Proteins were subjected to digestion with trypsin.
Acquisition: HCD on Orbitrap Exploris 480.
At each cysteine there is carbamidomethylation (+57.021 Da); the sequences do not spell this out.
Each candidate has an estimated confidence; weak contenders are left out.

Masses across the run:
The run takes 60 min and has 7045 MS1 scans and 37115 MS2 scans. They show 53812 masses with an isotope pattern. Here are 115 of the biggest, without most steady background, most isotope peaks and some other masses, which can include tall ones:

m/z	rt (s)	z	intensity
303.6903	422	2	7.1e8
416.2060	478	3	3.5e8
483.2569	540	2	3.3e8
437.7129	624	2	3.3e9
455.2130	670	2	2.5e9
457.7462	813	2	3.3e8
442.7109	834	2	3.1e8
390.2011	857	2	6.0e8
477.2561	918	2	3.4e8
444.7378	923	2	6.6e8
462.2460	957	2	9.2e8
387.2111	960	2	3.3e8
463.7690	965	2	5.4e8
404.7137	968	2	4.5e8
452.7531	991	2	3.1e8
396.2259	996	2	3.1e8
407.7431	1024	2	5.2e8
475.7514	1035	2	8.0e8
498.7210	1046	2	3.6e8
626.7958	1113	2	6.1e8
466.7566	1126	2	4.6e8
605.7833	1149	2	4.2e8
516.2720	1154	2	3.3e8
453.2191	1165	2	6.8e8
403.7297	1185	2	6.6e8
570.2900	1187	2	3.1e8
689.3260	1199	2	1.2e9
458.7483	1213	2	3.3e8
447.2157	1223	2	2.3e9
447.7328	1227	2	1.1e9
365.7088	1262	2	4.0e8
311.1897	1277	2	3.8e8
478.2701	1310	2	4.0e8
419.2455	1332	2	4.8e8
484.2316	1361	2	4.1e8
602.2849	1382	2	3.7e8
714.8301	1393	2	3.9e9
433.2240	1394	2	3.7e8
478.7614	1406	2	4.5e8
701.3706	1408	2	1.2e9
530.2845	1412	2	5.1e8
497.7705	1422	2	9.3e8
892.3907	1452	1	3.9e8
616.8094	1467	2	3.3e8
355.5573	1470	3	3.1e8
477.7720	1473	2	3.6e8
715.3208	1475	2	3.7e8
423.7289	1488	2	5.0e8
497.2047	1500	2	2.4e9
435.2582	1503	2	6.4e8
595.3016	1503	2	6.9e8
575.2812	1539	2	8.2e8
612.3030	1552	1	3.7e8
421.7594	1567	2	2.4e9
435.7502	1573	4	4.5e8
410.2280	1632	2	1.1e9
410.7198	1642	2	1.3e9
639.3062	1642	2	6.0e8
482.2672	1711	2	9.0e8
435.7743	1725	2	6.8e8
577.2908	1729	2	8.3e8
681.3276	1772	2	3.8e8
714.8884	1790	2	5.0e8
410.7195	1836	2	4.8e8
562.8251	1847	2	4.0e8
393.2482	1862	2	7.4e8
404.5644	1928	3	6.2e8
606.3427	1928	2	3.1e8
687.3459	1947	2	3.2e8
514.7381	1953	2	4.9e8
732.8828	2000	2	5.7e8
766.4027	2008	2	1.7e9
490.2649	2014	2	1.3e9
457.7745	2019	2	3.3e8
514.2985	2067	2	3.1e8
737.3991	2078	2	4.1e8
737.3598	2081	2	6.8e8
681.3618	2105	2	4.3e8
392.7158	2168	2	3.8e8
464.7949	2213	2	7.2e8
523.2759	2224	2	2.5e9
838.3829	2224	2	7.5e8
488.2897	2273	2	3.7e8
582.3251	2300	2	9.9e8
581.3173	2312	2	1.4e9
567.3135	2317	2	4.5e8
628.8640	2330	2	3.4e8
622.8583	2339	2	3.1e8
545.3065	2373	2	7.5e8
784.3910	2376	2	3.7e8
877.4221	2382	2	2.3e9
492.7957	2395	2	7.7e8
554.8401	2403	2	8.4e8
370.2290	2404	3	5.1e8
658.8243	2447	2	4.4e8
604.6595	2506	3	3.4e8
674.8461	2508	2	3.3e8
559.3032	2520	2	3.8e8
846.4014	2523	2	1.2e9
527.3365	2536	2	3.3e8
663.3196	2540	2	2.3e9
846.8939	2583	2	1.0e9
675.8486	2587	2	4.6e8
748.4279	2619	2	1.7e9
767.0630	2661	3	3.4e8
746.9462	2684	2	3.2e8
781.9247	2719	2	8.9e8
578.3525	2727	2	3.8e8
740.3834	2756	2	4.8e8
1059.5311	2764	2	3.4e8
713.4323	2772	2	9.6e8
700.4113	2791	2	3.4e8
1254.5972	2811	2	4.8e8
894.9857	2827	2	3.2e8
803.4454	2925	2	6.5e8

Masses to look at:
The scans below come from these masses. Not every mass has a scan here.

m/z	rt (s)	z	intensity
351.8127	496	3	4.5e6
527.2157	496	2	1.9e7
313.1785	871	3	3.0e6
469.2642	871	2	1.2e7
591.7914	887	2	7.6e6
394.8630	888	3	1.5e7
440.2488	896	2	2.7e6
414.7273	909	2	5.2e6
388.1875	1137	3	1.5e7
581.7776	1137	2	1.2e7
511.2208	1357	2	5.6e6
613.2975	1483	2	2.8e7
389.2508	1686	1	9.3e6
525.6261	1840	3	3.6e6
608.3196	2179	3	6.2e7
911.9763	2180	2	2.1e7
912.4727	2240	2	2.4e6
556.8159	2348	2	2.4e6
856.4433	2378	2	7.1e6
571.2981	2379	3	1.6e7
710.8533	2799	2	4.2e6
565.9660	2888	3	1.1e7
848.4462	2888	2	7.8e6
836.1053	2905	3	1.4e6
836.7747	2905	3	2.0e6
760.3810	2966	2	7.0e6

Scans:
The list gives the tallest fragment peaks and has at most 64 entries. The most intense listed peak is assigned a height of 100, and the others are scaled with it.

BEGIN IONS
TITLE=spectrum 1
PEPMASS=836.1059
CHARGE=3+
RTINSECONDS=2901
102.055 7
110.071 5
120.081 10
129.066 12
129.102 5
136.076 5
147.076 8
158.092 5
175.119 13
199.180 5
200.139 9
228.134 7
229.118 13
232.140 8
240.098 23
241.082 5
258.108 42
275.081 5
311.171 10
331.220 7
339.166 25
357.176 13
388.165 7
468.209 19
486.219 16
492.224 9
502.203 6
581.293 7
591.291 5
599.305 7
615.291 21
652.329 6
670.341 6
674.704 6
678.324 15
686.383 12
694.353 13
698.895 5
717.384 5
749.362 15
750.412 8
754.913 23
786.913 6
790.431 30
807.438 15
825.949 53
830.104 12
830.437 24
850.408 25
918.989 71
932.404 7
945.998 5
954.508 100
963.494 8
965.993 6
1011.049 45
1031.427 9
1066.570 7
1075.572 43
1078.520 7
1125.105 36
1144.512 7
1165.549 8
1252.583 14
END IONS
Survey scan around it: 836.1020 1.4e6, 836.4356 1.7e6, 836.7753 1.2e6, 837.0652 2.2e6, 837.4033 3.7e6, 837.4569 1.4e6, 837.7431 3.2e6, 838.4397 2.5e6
Hits:
* EQVEIAWAAHGLSVVVVEEERR	0.99
Annotated peaks: y1 (175.119), y2 (331.220), y12 2+ (686.383), y13 2+ (754.913), y14 2+ (790.431), y15 2+ (825.949), y16 2+ (918.989), y17 2+ (954.508), y18 2+ (1011.049), y19 2+ (1075.572), y19 3+ (717.384), y20 2+ (1125.105), b2 (258.108), b3 (357.176), b4 (486.219), b5 (599.305), b6 (670.341), y1-NH3 (158.092), y17-NH3 2+ (945.998), y19-H2O 2+ (1066.570), b2-H2O (240.098), b2-NH3 (241.082), b3-H2O (339.166), b4-H2O (468.209), b5-H2O (581.293), b6-H2O (652.329), b15-H2O 2+ (786.913), a1 (102.055), precursor-H2O 3+ (830.104), precursor-NH3 3+ (830.437), int. QV-CO (200.139), int. QV (228.134), int. VE (229.118), immonium H (110.071)

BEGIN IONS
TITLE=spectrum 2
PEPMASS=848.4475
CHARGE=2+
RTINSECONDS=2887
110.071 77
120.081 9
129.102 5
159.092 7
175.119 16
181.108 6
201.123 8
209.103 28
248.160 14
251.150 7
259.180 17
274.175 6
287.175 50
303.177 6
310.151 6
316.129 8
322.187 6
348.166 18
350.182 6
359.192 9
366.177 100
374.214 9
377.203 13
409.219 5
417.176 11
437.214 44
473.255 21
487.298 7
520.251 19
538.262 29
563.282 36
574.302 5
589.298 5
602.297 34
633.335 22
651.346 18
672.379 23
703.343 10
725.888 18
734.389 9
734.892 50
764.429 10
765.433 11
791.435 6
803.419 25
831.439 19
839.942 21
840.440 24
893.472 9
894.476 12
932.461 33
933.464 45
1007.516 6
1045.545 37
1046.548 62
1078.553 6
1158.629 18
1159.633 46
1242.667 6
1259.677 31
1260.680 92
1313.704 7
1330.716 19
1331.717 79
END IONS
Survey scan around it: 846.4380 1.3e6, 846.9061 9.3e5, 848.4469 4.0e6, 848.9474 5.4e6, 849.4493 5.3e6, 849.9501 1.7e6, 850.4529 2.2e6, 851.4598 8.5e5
Hits:
* DLHATLLEMGQLAQR	0.99
Annotated peaks: y1 (175.119), y2 (303.177), y3 (374.214), y4 (487.298), y6 (672.379), y7 (803.419), y8 (932.461), y9 (1045.545), y10 (1158.629), y11 (1259.677), y12 (1330.716), y13 2+ (734.389), b3 (366.177), b4 (437.214), b5 (538.262), b6 (651.346), b7 (764.429), b8 (893.472), b3-H2O (348.166), b5-H2O (520.251), b6-H2O (633.335), a2 (201.123), a4 (409.219), int. HA-CO (181.108), int. HA (209.103), int. LH (251.150), int. HAT (310.151), int. LHA (322.187), immonium H (110.071)

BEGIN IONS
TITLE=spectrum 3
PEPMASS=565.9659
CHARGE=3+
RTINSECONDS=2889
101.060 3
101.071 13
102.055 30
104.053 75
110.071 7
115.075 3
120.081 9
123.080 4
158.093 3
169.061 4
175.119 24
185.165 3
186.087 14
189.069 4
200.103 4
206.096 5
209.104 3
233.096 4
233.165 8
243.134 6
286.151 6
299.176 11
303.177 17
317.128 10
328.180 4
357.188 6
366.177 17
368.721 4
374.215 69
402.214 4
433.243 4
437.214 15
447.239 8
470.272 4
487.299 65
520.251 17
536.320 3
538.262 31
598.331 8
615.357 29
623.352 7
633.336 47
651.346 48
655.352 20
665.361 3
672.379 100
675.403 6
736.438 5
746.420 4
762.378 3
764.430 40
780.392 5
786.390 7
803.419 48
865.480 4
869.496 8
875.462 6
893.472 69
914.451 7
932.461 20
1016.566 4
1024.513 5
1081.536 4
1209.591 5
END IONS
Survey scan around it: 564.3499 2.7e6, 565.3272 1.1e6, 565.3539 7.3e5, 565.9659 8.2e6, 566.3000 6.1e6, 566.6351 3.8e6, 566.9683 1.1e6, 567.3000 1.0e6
The same neutral mass as scan 2, at another charge and at about the same time. Recurring here: scan 2's b8, y1, y2, y3, y4, y6, y7 and y8.
Hits:
* DLHATLLEMGQLAQR	0.99
Annotated peaks: y1 (175.119), y2 (303.177), y3 (374.215), y4 (487.299), y5 (615.357), y6 (672.379), y7 (803.419), y7 2+ (402.214), y8 (932.461), b3 (366.177), b4 (437.214), b5 (538.262), b6 (651.346), b7 (764.430), b8 (893.472), b8 2+ (447.239), b9 (1024.513), b10 (1081.536), b11 (1209.591), y1-NH3 (158.093), y2-NH3 (286.151), y3-NH3 (357.188), y4-NH3 (470.272), y5-NH3 (598.331), y6-NH3 (655.352), y6-NH3 2+ (328.180), y7-NH3 (786.390), y8-H2O (914.451), b5-H2O (520.251), b6-H2O (633.336), b7-H2O (746.420), b8-H2O (875.462), a6 (623.352), a7 (736.438), a8 (865.480), int. GQ (186.087), int. MG (189.069), int. AQ (200.103), int. HA (209.104), int. LE (243.134), int. MGQ (317.128), immonium Q (101.071), immonium E (102.055), immonium M (104.053), immonium H (110.071)

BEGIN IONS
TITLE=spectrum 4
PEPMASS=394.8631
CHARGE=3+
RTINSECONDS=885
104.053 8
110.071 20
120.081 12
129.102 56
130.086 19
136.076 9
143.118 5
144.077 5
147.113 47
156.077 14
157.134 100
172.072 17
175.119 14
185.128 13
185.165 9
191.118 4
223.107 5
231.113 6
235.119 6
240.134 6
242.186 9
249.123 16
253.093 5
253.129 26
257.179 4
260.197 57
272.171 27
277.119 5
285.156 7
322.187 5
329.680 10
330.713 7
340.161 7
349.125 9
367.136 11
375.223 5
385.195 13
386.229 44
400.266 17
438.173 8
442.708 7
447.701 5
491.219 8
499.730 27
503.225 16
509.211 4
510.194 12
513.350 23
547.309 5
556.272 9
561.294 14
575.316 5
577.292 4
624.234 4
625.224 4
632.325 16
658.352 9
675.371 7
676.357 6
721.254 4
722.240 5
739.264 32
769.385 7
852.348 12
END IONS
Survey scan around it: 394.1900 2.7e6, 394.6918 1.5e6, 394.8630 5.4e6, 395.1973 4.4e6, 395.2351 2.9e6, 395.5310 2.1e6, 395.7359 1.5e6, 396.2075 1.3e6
Hits:
* AINDHAADDIK	0.99
Annotated peaks: y1 (147.113), y2 (260.197), y3 (375.223), y5 (561.294), y6 (632.325), y7 (769.385), y7 2+ (385.195), y8 2+ (442.708), y9 2+ (499.730), y10 2+ (556.272), b2 (185.128), y1-H2O (129.102), y1-NH3 (130.086), y2-H2O (242.186), y9-NH3 2+ (491.219), a2 (157.134), int. NDH (367.136), int. NDHA (438.173), immonium H (110.071)

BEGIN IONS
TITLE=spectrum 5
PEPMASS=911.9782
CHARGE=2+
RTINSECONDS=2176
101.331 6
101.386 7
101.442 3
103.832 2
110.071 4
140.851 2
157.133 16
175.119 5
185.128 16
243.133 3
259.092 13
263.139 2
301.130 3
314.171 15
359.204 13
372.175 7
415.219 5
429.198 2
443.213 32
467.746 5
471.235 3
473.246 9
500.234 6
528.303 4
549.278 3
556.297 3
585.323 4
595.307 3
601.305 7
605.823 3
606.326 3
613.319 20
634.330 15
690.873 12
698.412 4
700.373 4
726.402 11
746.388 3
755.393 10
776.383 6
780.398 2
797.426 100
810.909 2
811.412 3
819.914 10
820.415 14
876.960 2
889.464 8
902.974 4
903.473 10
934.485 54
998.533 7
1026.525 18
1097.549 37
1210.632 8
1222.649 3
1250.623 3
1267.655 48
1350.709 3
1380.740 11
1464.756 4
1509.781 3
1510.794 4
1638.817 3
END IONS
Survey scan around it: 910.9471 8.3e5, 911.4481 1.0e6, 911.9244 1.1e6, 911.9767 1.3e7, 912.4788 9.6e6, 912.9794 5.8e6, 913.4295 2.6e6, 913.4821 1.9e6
Hits:
* AIEEIGLYHPVQNPSR	0.99
Annotated peaks: y1 (175.119), y3 (359.204), y4 (473.246), y5 (601.305), y6 (700.373), y7 (797.426), y8 (934.485), y8 2+ (467.746), y9 (1097.549), y9 2+ (549.278), y10 (1210.632), y10 2+ (605.823), y11 (1267.655), y11 2+ (634.330), y12 (1380.740), y12 2+ (690.873), y13 (1509.781), y13 2+ (755.393), y14 (1638.817), y14 2+ (819.914), b2 (185.128), b3 (314.171), b4 (443.213), b5 (556.297), b6 (613.319), b7 (726.402), b8 (889.464), b9 (1026.525), b11 (1222.649), b12 (1350.709), b13 (1464.756), y7-NH3 (780.398), y11-NH3 (1250.623), y13-H2O 2+ (746.388), y14-H2O 2+ (810.909), b6-H2O (595.307), a2 (157.133), a4 (415.219), a5 (528.303), a6 (585.323), a7 (698.412), a9 (998.533), precursor-H2O 2+ (902.974), int. IE (243.133), int. EE (259.092), int. YH (301.130), int. IEE (372.175), int. EEIG (429.198), int. GLYH (471.235), immonium H (110.071), y10 2+ iso1 (606.326), y14-H2O 2+ iso1 (811.412), y14 2+ iso1 (820.415), y13 iso1 (1510.794)

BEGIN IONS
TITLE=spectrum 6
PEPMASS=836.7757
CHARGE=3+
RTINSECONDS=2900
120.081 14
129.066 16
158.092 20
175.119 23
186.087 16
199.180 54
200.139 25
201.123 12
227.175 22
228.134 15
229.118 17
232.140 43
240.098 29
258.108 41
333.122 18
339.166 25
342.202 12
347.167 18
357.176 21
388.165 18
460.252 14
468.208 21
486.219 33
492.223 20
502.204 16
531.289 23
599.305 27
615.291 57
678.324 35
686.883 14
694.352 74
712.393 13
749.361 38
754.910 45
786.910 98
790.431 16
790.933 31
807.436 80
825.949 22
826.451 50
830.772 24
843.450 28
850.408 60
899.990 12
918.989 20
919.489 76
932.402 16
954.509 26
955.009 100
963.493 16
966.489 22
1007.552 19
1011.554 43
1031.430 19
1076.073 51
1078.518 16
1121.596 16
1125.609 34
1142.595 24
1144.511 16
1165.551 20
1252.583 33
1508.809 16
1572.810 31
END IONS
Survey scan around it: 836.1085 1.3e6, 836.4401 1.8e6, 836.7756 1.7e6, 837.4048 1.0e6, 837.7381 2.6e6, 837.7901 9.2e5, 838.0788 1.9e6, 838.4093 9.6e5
Hits:
* EQVEIAWAAHGLSVVVVEEERR as its M+2 isotope	0.90
Annotated peaks: y1 (175.119), y13 (1508.809), y13 2+ (754.910), y14 2+ (790.431), y15 2+ (825.949), y16 2+ (918.989), y17 2+ (954.509), b2 (258.108), b3 (357.176), b4 (486.219), b5 (599.305), y1-NH3 (158.092), b2-H2O (240.098), b3-H2O (339.166), b4-H2O (468.208), b15-H2O (1572.810), b15-H2O 2+ (786.910), int. VEI (342.202), y14 2+ iso1 (790.933), y15 2+ iso1 (826.451), y16 2+ iso1 (919.489), y17 2+ iso1 (955.009)

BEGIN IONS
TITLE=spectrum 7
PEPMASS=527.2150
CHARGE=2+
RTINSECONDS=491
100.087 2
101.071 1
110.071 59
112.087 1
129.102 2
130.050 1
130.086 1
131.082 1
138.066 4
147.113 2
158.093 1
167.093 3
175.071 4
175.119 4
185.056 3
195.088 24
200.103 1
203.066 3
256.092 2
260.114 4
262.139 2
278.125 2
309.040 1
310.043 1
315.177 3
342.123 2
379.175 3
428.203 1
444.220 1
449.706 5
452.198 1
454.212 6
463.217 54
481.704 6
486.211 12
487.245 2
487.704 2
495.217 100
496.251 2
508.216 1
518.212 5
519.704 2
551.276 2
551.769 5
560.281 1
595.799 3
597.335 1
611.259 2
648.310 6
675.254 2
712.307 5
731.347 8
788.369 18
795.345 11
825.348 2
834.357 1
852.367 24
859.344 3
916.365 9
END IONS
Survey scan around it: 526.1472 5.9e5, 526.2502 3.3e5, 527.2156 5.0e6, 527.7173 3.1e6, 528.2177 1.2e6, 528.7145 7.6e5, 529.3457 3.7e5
Hits:
* HGM(+15.99)GFEGM(+15.99)R	0.99
Annotated peaks: y1 (175.119), y3 (379.175), y4 (508.216), y6 (712.307), y7 (859.344), y8 (916.365), b2 (195.088), b3 (342.123), b6 (675.254), y1-NH3 (158.093), y3-CH4SO (315.177), y4-CH4SO (444.220), y6-CH4SO (648.310), y7-CH4SO (795.345), y8-CH4SO (852.367), b3-CH4SO (278.125), b6-CH4SO (611.259), a2 (167.093), precursor-CH4SO 2+ (495.217), precursor-H2O 2+ (518.212), immonium H (110.071), immonium R-NH3 (112.087)

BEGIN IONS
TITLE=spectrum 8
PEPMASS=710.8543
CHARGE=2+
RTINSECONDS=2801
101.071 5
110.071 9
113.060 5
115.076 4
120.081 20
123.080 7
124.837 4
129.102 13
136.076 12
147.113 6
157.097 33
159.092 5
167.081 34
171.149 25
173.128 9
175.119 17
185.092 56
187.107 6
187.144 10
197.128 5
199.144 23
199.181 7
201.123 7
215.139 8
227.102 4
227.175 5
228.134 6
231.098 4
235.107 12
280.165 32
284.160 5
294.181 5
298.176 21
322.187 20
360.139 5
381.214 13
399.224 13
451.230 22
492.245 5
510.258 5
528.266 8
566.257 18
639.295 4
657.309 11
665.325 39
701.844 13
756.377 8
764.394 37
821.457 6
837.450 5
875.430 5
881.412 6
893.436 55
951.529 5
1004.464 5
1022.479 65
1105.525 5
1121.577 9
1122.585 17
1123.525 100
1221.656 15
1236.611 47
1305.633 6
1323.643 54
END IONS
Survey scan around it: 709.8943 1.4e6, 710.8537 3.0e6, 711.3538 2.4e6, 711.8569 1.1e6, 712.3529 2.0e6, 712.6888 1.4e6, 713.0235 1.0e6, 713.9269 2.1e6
Hits:
* PSLTEEVVDEFR	0.99
Annotated peaks: y1 (175.119), y2 (322.187), y3 (451.230), y4 (566.257), y5 (665.325), y6 (764.394), y7 (893.436), y8 (1022.479), y9 (1123.525), y10 (1236.611), y11 (1323.643), b2 (185.092), b3 (298.176), b4 (399.224), b5 (528.266), b6 (657.309), b7 (756.377), y7-H2O (875.430), y8-H2O (1004.464), y9-H2O (1105.525), y11-H2O (1305.633), b2-H2O (167.081), b3-H2O (280.165), b4-H2O (381.214), b5-H2O (510.258), b6-H2O (639.295), a2 (157.097), precursor-H2O 2+ (701.844), int. VV-CO (171.149), int. SL-CO (173.128), int. LT-CO (187.144), int. LT-H2O (197.128), int. VV (199.144), int. SL (201.123), int. LT (215.139), int. TE (231.098), int. TEE (360.139), immonium F (120.081)

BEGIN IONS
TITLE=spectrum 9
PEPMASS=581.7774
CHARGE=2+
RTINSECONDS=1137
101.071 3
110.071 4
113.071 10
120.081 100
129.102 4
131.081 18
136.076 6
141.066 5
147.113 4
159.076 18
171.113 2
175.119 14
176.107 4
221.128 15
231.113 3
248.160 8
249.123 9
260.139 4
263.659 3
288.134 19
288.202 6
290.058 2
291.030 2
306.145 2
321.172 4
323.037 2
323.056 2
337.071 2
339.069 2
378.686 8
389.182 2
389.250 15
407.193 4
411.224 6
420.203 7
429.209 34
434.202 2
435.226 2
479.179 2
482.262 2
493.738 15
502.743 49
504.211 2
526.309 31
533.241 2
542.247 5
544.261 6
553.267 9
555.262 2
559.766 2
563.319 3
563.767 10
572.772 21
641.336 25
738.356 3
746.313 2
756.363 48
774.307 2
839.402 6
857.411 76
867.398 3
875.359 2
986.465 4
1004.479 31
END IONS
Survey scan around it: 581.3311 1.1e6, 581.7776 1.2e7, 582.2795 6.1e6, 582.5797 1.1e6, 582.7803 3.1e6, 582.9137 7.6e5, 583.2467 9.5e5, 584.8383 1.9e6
Hits:
* GTFTDDHTLR	0.99
Annotated peaks: y1 (175.119), y2 (288.202), y3 (389.250), y4 (526.309), y5 (641.336), y5 2+ (321.172), y6 (756.363), y6 2+ (378.686), y7 (857.411), y7 2+ (429.209), y8 (1004.479), y8 2+ (502.743), y9 2+ (553.267), b2 (159.076), b3 (306.145), b4 (407.193), b7 (774.307), b8 (875.359), y6-H2O (738.356), y7-H2O (839.402), y7-H2O 2+ (420.203), y8-H2O (986.465), y8-H2O 2+ (493.738), y9-H2O 2+ (544.261), b2-H2O (141.066), b3-H2O (288.134), b4-H2O (389.182), b5-H2O (504.211), a2 (131.081), a7 (746.313), precursor-H2O 2+ (572.772), int. TF-CO (221.128), int. TF-H2O (231.113), int. TF (249.123), int. FTDD (479.179), immonium H (110.071), immonium F (120.081)

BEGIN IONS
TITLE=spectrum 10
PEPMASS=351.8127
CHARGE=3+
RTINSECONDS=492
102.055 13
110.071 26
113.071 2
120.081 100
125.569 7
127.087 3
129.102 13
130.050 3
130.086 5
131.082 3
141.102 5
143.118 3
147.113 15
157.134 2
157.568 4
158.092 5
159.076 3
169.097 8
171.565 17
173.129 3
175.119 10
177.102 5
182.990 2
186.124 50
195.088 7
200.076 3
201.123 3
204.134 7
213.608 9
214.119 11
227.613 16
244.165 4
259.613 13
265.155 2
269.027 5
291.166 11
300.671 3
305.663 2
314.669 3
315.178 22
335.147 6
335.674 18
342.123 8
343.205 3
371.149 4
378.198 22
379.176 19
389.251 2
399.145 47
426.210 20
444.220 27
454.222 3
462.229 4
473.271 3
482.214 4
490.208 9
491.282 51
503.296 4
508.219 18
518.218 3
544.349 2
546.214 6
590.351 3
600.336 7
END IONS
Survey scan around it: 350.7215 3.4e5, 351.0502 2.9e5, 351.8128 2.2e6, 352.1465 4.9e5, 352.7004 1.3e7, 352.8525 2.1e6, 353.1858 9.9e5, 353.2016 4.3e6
Same neutral mass as scan 7, in a different charge state and at about the same time. Recurring here: that scan's b2, b3, y1, y3 and y4.
Hits:
* HGM(+15.99)GFEGM(+15.99)R	0.99
Annotated peaks: y1 (175.119), y3 (379.176), y4 (508.219), b2 (195.088), b3 (342.123), b3 2+ (171.565), b4 (399.145), b4 2+ (200.076), b5 (546.214), y1-NH3 (158.092), y3-CH4SO (315.178), y4-CH4SO (444.220), y4-H2O (490.208), b4-CH4SO (335.147), b5-CH4SO (482.214), a4 (371.149), a5 (518.218), immonium E (102.055), immonium H (110.071), immonium F (120.081)
Likely also present: NVLSSGK [z=2] - y1 (147.113), y2 (204.134), b2 (214.119), y3 (291.166), y4 (378.198), y5 (491.282), y6 (590.351)

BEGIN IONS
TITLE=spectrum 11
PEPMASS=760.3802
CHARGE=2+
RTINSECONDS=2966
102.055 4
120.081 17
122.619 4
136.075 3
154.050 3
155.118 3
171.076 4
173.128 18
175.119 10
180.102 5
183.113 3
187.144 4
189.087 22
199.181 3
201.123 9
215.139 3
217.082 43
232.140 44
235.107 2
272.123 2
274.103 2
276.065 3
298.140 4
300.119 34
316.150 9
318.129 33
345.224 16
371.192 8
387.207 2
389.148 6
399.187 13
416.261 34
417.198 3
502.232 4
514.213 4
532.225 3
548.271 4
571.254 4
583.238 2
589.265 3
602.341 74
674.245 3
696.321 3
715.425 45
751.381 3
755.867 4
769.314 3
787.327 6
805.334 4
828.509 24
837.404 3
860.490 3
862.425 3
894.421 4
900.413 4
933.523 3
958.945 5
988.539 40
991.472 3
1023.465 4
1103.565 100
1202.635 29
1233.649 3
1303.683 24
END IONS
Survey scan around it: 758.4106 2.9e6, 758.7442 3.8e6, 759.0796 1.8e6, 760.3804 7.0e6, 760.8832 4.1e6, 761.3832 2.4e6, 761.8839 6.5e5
Hits:
* SETVDCLIWAIGR	0.99
Annotated peaks: y1 (175.119), y2 (232.140), y3 (345.224), y4 (416.261), y5 (602.341), y6 (715.425), y7 (828.509), y8 (988.539), y9 (1103.565), y10 (1202.635), y11 (1303.683), b2 (217.082), b3 (318.129), b4 (417.198), b5 (532.225), b7 (805.334), b3-H2O (300.119), b4-H2O (399.187), b5-H2O (514.213), b6-H2O (674.245), b7-H2O (787.327), b8-H2O (900.413), a2 (189.087), precursor-H2O 2+ (751.381), int. TV-CO (173.128), int. TV-H2O (183.113), int. TV (201.123), int. DC (276.065), int. TVD-H2O (298.140), int. TVD (316.150), int. CLI (387.207), int. DCL (389.148), int. DCLI (502.232), immonium E (102.055)

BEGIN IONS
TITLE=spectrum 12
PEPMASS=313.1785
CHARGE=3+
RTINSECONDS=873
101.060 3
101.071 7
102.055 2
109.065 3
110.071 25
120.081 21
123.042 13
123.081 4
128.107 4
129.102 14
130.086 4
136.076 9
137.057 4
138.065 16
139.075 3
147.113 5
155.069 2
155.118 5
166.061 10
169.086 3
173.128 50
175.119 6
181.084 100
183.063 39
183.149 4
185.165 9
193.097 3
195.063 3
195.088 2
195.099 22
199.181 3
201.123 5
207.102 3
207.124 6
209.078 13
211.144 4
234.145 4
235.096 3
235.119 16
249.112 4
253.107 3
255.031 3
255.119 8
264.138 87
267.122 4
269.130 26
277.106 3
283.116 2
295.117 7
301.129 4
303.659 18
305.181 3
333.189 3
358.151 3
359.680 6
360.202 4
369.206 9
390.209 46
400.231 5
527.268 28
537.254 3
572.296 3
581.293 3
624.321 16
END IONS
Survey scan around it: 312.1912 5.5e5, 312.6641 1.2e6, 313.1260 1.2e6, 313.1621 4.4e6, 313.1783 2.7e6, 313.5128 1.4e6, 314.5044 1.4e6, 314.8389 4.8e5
Hits:
* TVLPHGTGR	0.99
Annotated peaks: y1 (175.119), y3 (333.189), y4 (390.209), y5 (527.268), y5 2+ (264.138), y6 (624.321), y7 2+ (369.206), b2 (201.123), y6-H2O 2+ (303.659), y7-H2O 2+ (360.202), a2 (173.128), immonium H (110.071)

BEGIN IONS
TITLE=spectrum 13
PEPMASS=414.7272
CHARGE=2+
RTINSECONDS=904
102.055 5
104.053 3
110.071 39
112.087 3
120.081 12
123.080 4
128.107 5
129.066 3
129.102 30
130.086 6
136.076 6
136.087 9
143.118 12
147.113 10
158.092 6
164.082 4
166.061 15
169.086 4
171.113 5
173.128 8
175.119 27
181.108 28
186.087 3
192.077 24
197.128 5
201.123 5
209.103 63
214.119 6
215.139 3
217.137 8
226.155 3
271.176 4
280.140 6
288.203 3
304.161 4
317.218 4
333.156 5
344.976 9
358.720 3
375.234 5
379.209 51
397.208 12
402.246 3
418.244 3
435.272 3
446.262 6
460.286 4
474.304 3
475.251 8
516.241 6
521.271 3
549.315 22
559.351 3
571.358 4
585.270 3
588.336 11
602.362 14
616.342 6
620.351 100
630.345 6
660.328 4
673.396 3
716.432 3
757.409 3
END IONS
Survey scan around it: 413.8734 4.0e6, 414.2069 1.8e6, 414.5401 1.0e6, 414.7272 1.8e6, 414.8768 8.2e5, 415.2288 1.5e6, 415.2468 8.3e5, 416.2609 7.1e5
Hits:
* AHANFLR	0.99
Annotated peaks: y1 (175.119), y2 (288.203), y3 (435.272), y4 (549.315), y5 (620.351), y6 (757.409), y6 2+ (379.209), b2 (209.103), b3 (280.140), y1-NH3 (158.092), y2-NH3 (271.176), y3-NH3 (418.244), a2 (181.108), int. AN (186.087), int. ANF (333.156), immonium H (110.071), immonium R-NH3 (112.087), immonium F (120.081)

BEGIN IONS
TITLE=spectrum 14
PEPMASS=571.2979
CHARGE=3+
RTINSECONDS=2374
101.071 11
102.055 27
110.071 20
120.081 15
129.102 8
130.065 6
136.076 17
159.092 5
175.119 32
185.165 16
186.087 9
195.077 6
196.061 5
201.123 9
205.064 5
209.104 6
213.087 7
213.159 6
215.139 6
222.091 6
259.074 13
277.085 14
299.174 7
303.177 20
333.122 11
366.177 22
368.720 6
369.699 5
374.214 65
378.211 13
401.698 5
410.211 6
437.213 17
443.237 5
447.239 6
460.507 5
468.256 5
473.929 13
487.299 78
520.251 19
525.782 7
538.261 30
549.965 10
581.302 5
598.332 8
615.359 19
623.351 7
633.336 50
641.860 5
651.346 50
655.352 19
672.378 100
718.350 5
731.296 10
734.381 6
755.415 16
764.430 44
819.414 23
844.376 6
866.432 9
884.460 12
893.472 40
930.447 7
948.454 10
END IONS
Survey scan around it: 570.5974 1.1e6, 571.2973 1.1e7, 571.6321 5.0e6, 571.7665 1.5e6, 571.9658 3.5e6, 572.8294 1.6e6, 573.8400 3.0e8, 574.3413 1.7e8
Against scan 2, this peptide measures about 15.99 Da heavier. Recurring here: scan 2's b6, b7, b8, y1, y2, y3, y4 and y6. Moved by the same mass: scan 2's y7 to 819.414, y8 to 948.454.
Hits:
* DLHATLLEM(+15.99)GQLAQR	0.99
Annotated peaks: y1 (175.119), y2 (303.177), y3 (374.214), y4 (487.299), y5 (615.359), y6 (672.378), y7 (819.414), y7 2+ (410.211), y8 (948.454), b3 (366.177), b4 (437.213), b5 (538.261), b6 (651.346), b7 (764.430), b8 (893.472), b8 2+ (447.239), y5-NH3 (598.332), y6-NH3 (655.352), y7-CH4SO (755.415), y7-CH4SO 2+ (378.211), y7-NH3 2+ (401.698), y8-CH4SO (884.460), y8-H2O (930.447), b5-H2O (520.251), b6-H2O (633.336), a2 (201.123), a6 (623.351), precursor-CH4SO 3+ (549.965), int. GQ (186.087), int. M(+15.99)G (205.064), int. HA (209.104), int. TL (215.139), int. EM(+15.99)-H2O (259.074), int. EM(+15.99) (277.085), int. M(+15.99)GQ (333.122), immonium Q (101.071), immonium E (102.055), immonium H (110.071)

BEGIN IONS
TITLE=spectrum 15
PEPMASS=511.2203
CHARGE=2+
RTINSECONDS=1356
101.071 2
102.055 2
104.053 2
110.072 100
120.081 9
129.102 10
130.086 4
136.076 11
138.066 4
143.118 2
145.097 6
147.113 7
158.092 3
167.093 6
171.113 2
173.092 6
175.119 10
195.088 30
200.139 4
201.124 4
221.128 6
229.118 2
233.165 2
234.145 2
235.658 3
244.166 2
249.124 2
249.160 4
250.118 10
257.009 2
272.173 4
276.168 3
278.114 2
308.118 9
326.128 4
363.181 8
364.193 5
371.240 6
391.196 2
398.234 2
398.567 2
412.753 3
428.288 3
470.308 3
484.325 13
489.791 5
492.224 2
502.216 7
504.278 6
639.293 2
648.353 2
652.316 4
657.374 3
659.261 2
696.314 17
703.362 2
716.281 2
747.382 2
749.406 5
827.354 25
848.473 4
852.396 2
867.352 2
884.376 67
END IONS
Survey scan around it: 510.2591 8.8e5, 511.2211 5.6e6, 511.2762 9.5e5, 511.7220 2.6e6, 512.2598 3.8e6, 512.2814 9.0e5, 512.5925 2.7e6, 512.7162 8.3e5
Against scan 7, this peptide measures about 31.99 Da lighter. Shared peaks include that scan's b2 and y1. Shifted by that mass: that scan's y7 to 827.354, y8 to 884.376.
Hits:
* HGMGFEGMR	0.99
Annotated peaks: y1 (175.119), y3 (363.181), y4 (492.224), y5 (639.293), y6 (696.314), y7 (827.354), y8 (884.376), b2 (195.088), b3 (326.128), b6 (659.261), b7 (716.281), y1-NH3 (158.092), y8-NH3 (867.352), b3-H2O (308.118), a2 (167.093), precursor-H2O 2+ (502.216), immonium E (102.055), immonium M (104.053), immonium H (110.072), immonium F (120.081)

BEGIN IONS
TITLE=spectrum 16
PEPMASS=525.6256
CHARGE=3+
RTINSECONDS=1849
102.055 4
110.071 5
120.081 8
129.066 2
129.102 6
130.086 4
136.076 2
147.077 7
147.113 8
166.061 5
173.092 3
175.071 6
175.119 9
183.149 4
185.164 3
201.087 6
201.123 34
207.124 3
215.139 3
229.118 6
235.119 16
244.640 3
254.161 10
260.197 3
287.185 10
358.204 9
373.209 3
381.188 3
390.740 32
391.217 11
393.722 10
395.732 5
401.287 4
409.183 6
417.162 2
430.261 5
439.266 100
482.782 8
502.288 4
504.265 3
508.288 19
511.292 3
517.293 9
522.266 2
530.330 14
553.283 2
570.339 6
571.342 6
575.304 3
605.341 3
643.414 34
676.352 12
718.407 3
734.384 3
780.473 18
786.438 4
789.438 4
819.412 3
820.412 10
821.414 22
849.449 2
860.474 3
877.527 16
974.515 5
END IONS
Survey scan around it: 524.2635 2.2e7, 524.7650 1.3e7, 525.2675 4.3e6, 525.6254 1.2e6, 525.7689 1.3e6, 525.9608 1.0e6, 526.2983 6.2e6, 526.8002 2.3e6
Hits:
* RPHPLNALTADEIK	0.99
Annotated peaks: y1 (147.113), y2 (260.197), y4 (504.265), y5 (575.304), y6 (676.352), y7 (789.438), y8 (860.474), y9 (974.515), b2 (254.161), b3 (391.217), b4 2+ (244.640), b6 2+ (358.204), b7 (786.438), b7 2+ (393.722), y1-H2O (129.102), y1-NH3 (130.086), b3-H2O (373.209), immonium E (102.055), immonium H (110.071)

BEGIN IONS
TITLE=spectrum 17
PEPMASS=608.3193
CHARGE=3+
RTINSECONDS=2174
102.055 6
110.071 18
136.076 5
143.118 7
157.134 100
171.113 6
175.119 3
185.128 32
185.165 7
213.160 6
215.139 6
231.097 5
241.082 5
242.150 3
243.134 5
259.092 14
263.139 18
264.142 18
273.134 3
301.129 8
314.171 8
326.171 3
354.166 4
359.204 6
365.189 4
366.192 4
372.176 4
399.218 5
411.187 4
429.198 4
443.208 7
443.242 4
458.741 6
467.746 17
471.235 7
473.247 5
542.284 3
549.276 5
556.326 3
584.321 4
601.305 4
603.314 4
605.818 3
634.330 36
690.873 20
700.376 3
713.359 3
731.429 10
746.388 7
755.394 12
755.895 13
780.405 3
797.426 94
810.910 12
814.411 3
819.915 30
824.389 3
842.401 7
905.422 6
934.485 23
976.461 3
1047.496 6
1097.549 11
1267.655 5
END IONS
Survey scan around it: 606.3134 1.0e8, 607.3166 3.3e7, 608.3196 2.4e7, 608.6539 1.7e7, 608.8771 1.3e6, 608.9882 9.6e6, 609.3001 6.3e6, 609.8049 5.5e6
The same neutral mass as scan 5, in a different charge state and at about the same time. Recurring here: scan 5's y9, y9 2+, y10 2+, y11, y11 2+, y12 2+, y13 2+ and y14 2+.
Hits:
* AIEEIGLYHPVQNPSR	0.99
Annotated peaks: y1 (175.119), y3 (359.204), y4 (473.247), y5 (601.305), y6 (700.376), y7 (797.426), y7 2+ (399.218), y8 (934.485), y8 2+ (467.746), y9 (1097.549), y9 2+ (549.276), y10 2+ (605.818), y11 (1267.655), y11 2+ (634.330), y12 2+ (690.873), y13 2+ (755.394), y14 2+ (819.915), b2 (185.128), b3 (314.171), y7-NH3 (780.405), y8-H2O 2+ (458.741), y13-H2O 2+ (746.388), y14-H2O 2+ (810.910), a2 (157.134), int. IE-CO (215.139), int. EE-CO (231.097), int. EE-H2O (241.082), int. IE (243.134), int. EE (259.092), int. YH-CO (273.134), int. YH (301.129), int. IEE-H2O (354.166), int. IEE (372.176), int. EEIG (429.198), int. GLYH (471.235), immonium E (102.055), immonium H (110.071), immonium Y (136.076), y13 2+ iso1 (755.895)
Likely also present: AVAAGMNPMDLK [z=2] - b2 (171.113), b3 (242.150), y5 (603.314), y8 (905.422), y9 (976.461), y10 (1047.496)

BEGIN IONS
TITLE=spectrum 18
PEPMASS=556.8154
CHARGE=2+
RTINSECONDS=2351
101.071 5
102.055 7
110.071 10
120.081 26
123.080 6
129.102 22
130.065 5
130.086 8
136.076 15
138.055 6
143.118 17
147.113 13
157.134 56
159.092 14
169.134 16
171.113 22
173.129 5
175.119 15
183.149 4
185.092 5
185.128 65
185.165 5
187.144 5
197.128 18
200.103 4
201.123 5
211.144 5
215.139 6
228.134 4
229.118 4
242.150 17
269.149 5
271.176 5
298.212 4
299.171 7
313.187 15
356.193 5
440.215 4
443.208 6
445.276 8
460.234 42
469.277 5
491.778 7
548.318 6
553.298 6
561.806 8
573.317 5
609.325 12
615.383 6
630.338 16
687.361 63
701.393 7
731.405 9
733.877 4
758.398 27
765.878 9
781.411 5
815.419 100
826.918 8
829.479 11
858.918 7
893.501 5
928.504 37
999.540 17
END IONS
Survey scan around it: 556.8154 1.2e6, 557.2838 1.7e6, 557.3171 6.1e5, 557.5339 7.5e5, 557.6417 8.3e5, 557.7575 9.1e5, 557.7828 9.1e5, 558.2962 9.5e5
Hits:
* IALGAGGLPMGR	0.99
Annotated peaks: y1 (175.119), y4 (460.234), y5 (573.317), y6 (630.338), y7 (687.361), y8 (758.398), y9 (815.419), y10 (928.504), y11 (999.540), b2 (185.128), b3 (298.212), y4-NH3 (443.208), a2 (157.134), int. LG-CO (143.118), int. LG (171.113), int. LP-CO (183.149), int. LP (211.144), int. GGL (228.134), int. ALG (242.150), int. LGAG (299.171), int. ALGA (313.187)

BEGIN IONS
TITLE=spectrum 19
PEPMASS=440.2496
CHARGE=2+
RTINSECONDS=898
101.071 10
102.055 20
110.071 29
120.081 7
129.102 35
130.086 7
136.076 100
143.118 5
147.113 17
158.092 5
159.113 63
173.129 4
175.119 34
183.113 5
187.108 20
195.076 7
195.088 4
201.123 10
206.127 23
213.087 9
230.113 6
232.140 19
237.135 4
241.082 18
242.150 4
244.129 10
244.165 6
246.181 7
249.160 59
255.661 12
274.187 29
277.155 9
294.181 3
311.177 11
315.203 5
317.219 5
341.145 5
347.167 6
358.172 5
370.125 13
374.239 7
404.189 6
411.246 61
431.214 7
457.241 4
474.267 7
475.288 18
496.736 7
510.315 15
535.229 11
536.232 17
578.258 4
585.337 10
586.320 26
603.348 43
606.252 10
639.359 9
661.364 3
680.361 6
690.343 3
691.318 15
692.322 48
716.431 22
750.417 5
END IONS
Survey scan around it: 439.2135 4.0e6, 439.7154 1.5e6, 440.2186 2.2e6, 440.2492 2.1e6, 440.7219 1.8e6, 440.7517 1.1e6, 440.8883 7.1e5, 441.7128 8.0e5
Hits:
* YLQTGAVK	0.99
Annotated peaks: y1 (147.113), y2 (246.181), y3 (317.219), y4 (374.239), y5 (475.288), y6 (603.348), y7 (716.431), b2 (277.155), y1-H2O (129.102), y1-NH3 (130.086), y6-H2O (585.337), y6-NH3 (586.320), a2 (249.160), int. TGA (230.113), int. QTGA (358.172), immonium Q (101.071), immonium Y (136.076)

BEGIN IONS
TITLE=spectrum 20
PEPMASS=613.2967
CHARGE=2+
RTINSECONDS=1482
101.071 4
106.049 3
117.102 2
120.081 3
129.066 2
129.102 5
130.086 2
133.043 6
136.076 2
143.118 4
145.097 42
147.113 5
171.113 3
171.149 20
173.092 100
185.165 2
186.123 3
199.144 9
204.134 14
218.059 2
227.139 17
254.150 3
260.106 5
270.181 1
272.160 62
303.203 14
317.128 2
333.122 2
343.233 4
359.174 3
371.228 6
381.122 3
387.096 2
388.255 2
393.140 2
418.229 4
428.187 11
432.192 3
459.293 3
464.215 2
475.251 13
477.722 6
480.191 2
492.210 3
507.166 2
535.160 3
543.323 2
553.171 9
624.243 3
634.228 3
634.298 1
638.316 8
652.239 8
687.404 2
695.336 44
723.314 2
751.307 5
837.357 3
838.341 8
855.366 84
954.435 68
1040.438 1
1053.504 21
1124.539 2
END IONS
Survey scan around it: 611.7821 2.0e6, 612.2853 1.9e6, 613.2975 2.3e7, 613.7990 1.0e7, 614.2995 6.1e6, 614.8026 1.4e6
Hits:
* TAVVCGYGDVGK	0.99
Annotated peaks: y1 (147.113), y2 (204.134), y3 (303.203), y4 (418.229), y5 (475.251), y6 (638.316), y7 (695.336), y8 (855.366), y8 2+ (428.187), y9 (954.435), y9 2+ (477.722), y10 (1053.504), y11 (1124.539), b2 (173.092), b3 (272.160), b4 (371.228), y1-H2O (129.102), y1-NH3 (130.086), y2-H2O (186.123), y8-H2O (837.357), y8-NH3 (838.341), b3-H2O (254.150), a2 (145.097), a4 (343.233), int. AV-CO (143.118), int. AV (171.113), int. VV-CO (171.149), int. VV (199.144), int. CG (218.059), int. VC (260.106), int. AVV (270.181), int. VCG (317.128), int. VVC (359.174), int. CGY (381.122), int. GYGD (393.140), int. VCGY (480.191), immonium C(cam) (133.043), immonium Y (136.076)

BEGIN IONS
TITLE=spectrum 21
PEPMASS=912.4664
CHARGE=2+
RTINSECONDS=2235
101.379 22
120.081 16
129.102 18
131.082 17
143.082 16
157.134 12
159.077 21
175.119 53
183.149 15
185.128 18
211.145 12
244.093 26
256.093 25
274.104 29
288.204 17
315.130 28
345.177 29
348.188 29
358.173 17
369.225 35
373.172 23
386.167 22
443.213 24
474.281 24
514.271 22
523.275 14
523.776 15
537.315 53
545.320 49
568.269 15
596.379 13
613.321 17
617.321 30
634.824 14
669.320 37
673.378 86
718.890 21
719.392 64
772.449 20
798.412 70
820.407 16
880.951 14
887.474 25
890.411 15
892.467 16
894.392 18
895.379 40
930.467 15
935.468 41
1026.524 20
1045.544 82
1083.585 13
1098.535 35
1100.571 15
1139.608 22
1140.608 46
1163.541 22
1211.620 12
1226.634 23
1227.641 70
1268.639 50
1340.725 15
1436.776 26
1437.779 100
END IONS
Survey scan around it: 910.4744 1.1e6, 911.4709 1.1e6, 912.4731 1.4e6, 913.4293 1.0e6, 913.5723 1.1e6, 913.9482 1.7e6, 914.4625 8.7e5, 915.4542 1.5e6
Compared with scan 5, this peptide measures about 0.98 Da heavier. The peaks in common include scan 5's b2, b4, b6, b9 and y1. Shifted by that mass: that scan's y7 to 798.412, y8 to 935.468, y9 to 1098.535, y10 to 1211.620, y11 to 1268.639.
Hits:
* AIEEIGLYHPVQ(+0.98)NPSR	0.65
* AIEEIGLYHPVQN(+0.98)PSR	0.30
The peaks do not settle the modification site.
Annotated peaks (first sequence): y1 (175.119), y7 (798.412), y8 (935.468), y9 (1098.535), y10 (1211.620), y11 (1268.639), y11 2+ (634.824), y14 2+ (820.407), b2 (185.128), b4 (443.213), b6 (613.321), b9 (1026.524), a2 (157.134)

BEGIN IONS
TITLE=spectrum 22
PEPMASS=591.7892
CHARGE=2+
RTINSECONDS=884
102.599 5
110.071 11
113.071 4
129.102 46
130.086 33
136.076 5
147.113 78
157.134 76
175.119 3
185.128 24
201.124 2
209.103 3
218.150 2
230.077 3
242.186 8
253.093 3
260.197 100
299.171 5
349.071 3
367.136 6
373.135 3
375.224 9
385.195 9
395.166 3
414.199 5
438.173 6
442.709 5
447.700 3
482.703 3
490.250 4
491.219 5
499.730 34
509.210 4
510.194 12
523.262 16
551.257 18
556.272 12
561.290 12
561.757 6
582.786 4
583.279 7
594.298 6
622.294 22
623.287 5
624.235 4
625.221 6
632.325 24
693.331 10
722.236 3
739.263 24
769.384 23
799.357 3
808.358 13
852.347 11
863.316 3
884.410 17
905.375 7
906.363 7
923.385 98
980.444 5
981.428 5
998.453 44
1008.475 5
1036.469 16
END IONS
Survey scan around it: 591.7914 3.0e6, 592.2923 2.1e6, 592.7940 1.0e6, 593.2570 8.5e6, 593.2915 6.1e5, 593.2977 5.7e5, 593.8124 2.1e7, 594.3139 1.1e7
The same neutral mass as scan 4, in a different charge state and at about the same time. Shared peaks include that scan's y3, y5, y6, y7, y7 2+, y8 2+, y9 2+ and y10 2+.
Hits:
* AINDHAADDIK	0.99
Annotated peaks: y1 (147.113), y2 (260.197), y3 (375.224), y4 (490.250), y5 (561.290), y6 (632.325), y7 (769.384), y7 2+ (385.195), y8 (884.410), y8 2+ (442.709), y9 (998.453), y9 2+ (499.730), y10 2+ (556.272), b2 (185.128), b3 (299.171), b4 (414.199), b5 (551.257), b6 (622.294), b7 (693.331), b8 (808.358), b9 (923.385), b10 (1036.469), y1-H2O (129.102), y1-NH3 (130.086), y2-H2O (242.186), y9-H2O (980.444), y9-NH3 (981.428), y9-NH3 2+ (491.219), b9-H2O (905.375), b9-NH3 (906.363), a2 (157.134), a5 (523.262), a6 (594.298), a10 (1008.475), precursor-H2O 2+ (582.786), precursor-NH3 2+ (583.279), int. HA (209.103), int. ND (230.077), int. DH (253.093), int. NDH (367.136), int. AADD (373.135), int. DHAA (395.166), int. NDHA (438.173), immonium H (110.071)

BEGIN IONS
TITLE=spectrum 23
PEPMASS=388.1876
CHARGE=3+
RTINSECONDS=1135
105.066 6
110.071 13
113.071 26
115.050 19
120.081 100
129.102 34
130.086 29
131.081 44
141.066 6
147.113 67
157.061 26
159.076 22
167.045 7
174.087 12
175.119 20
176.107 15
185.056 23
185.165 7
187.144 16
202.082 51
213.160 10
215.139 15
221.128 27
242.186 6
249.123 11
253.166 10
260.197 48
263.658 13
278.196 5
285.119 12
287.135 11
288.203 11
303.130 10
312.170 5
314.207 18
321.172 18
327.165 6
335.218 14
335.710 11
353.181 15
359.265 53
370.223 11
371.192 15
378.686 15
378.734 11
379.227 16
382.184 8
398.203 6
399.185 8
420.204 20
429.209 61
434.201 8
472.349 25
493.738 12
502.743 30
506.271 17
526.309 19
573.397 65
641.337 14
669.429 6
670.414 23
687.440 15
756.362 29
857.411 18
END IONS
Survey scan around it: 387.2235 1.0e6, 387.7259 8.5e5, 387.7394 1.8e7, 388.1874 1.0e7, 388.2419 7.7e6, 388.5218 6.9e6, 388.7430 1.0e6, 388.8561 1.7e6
Same neutral mass as scan 9, at another charge and at about the same time. Recurring here: scan 9's y4, y5, y5 2+, y6, y6 2+, y7, y7 2+ and y8 2+.
Hits:
* GTFTDDHTLR	0.99
Annotated peaks: y1 (175.119), y2 (288.203), y4 (526.309), y4 2+ (263.658), y5 (641.337), y5 2+ (321.172), y6 (756.362), y6 2+ (378.686), y7 (857.411), y7 2+ (429.209), y8 2+ (502.743), b2 (159.076), y5-H2O 2+ (312.170), y7-H2O 2+ (420.204), y8-H2O 2+ (493.738), b2-H2O (141.066), a2 (131.081), precursor-H2O 3+ (382.184), immonium H (110.071), immonium F (120.081)
Likely also present: SNTIVLK [z=2] - y1 (147.113), b2 (202.082), y2 (260.197), b3 (303.130), y3 (359.265), y4 (472.349), y5 (573.397), y6 (687.440)

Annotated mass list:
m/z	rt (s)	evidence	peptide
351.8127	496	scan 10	HGM(+15.99)GFEGM(+15.99)R
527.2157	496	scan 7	HGM(+15.99)GFEGM(+15.99)R
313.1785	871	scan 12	TVLPHGTGR
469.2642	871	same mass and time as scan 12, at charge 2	TVLPHGTGR
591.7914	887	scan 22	AINDHAADDIK
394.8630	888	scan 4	AINDHAADDIK
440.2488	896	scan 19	YLQTGAVK
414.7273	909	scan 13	AHANFLR
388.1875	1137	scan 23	GTFTDDHTLR
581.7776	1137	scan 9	GTFTDDHTLR
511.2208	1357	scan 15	HGMGFEGMR
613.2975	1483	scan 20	TAVVCGYGDVGK
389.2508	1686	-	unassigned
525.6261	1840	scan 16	RPHPLNALTADEIK
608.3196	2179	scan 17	AIEEIGLYHPVQNPSR
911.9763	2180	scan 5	AIEEIGLYHPVQNPSR
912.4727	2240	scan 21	AIEEIGLYHPVQ(+0.98)NPSR (site uncertain)
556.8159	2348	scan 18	IALGAGGLPMGR
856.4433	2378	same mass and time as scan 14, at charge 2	DLHATLLEM(+15.99)GQLAQR
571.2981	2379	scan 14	DLHATLLEM(+15.99)GQLAQR
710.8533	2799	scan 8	PSLTEEVVDEFR
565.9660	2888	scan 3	DLHATLLEMGQLAQR
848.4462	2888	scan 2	DLHATLLEMGQLAQR
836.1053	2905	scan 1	EQVEIAWAAHGLSVVVVEEERR
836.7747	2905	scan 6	EQVEIAWAAHGLSVVVVEEERR as its M+2 isotope
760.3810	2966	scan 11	SETVDCLIWAIGR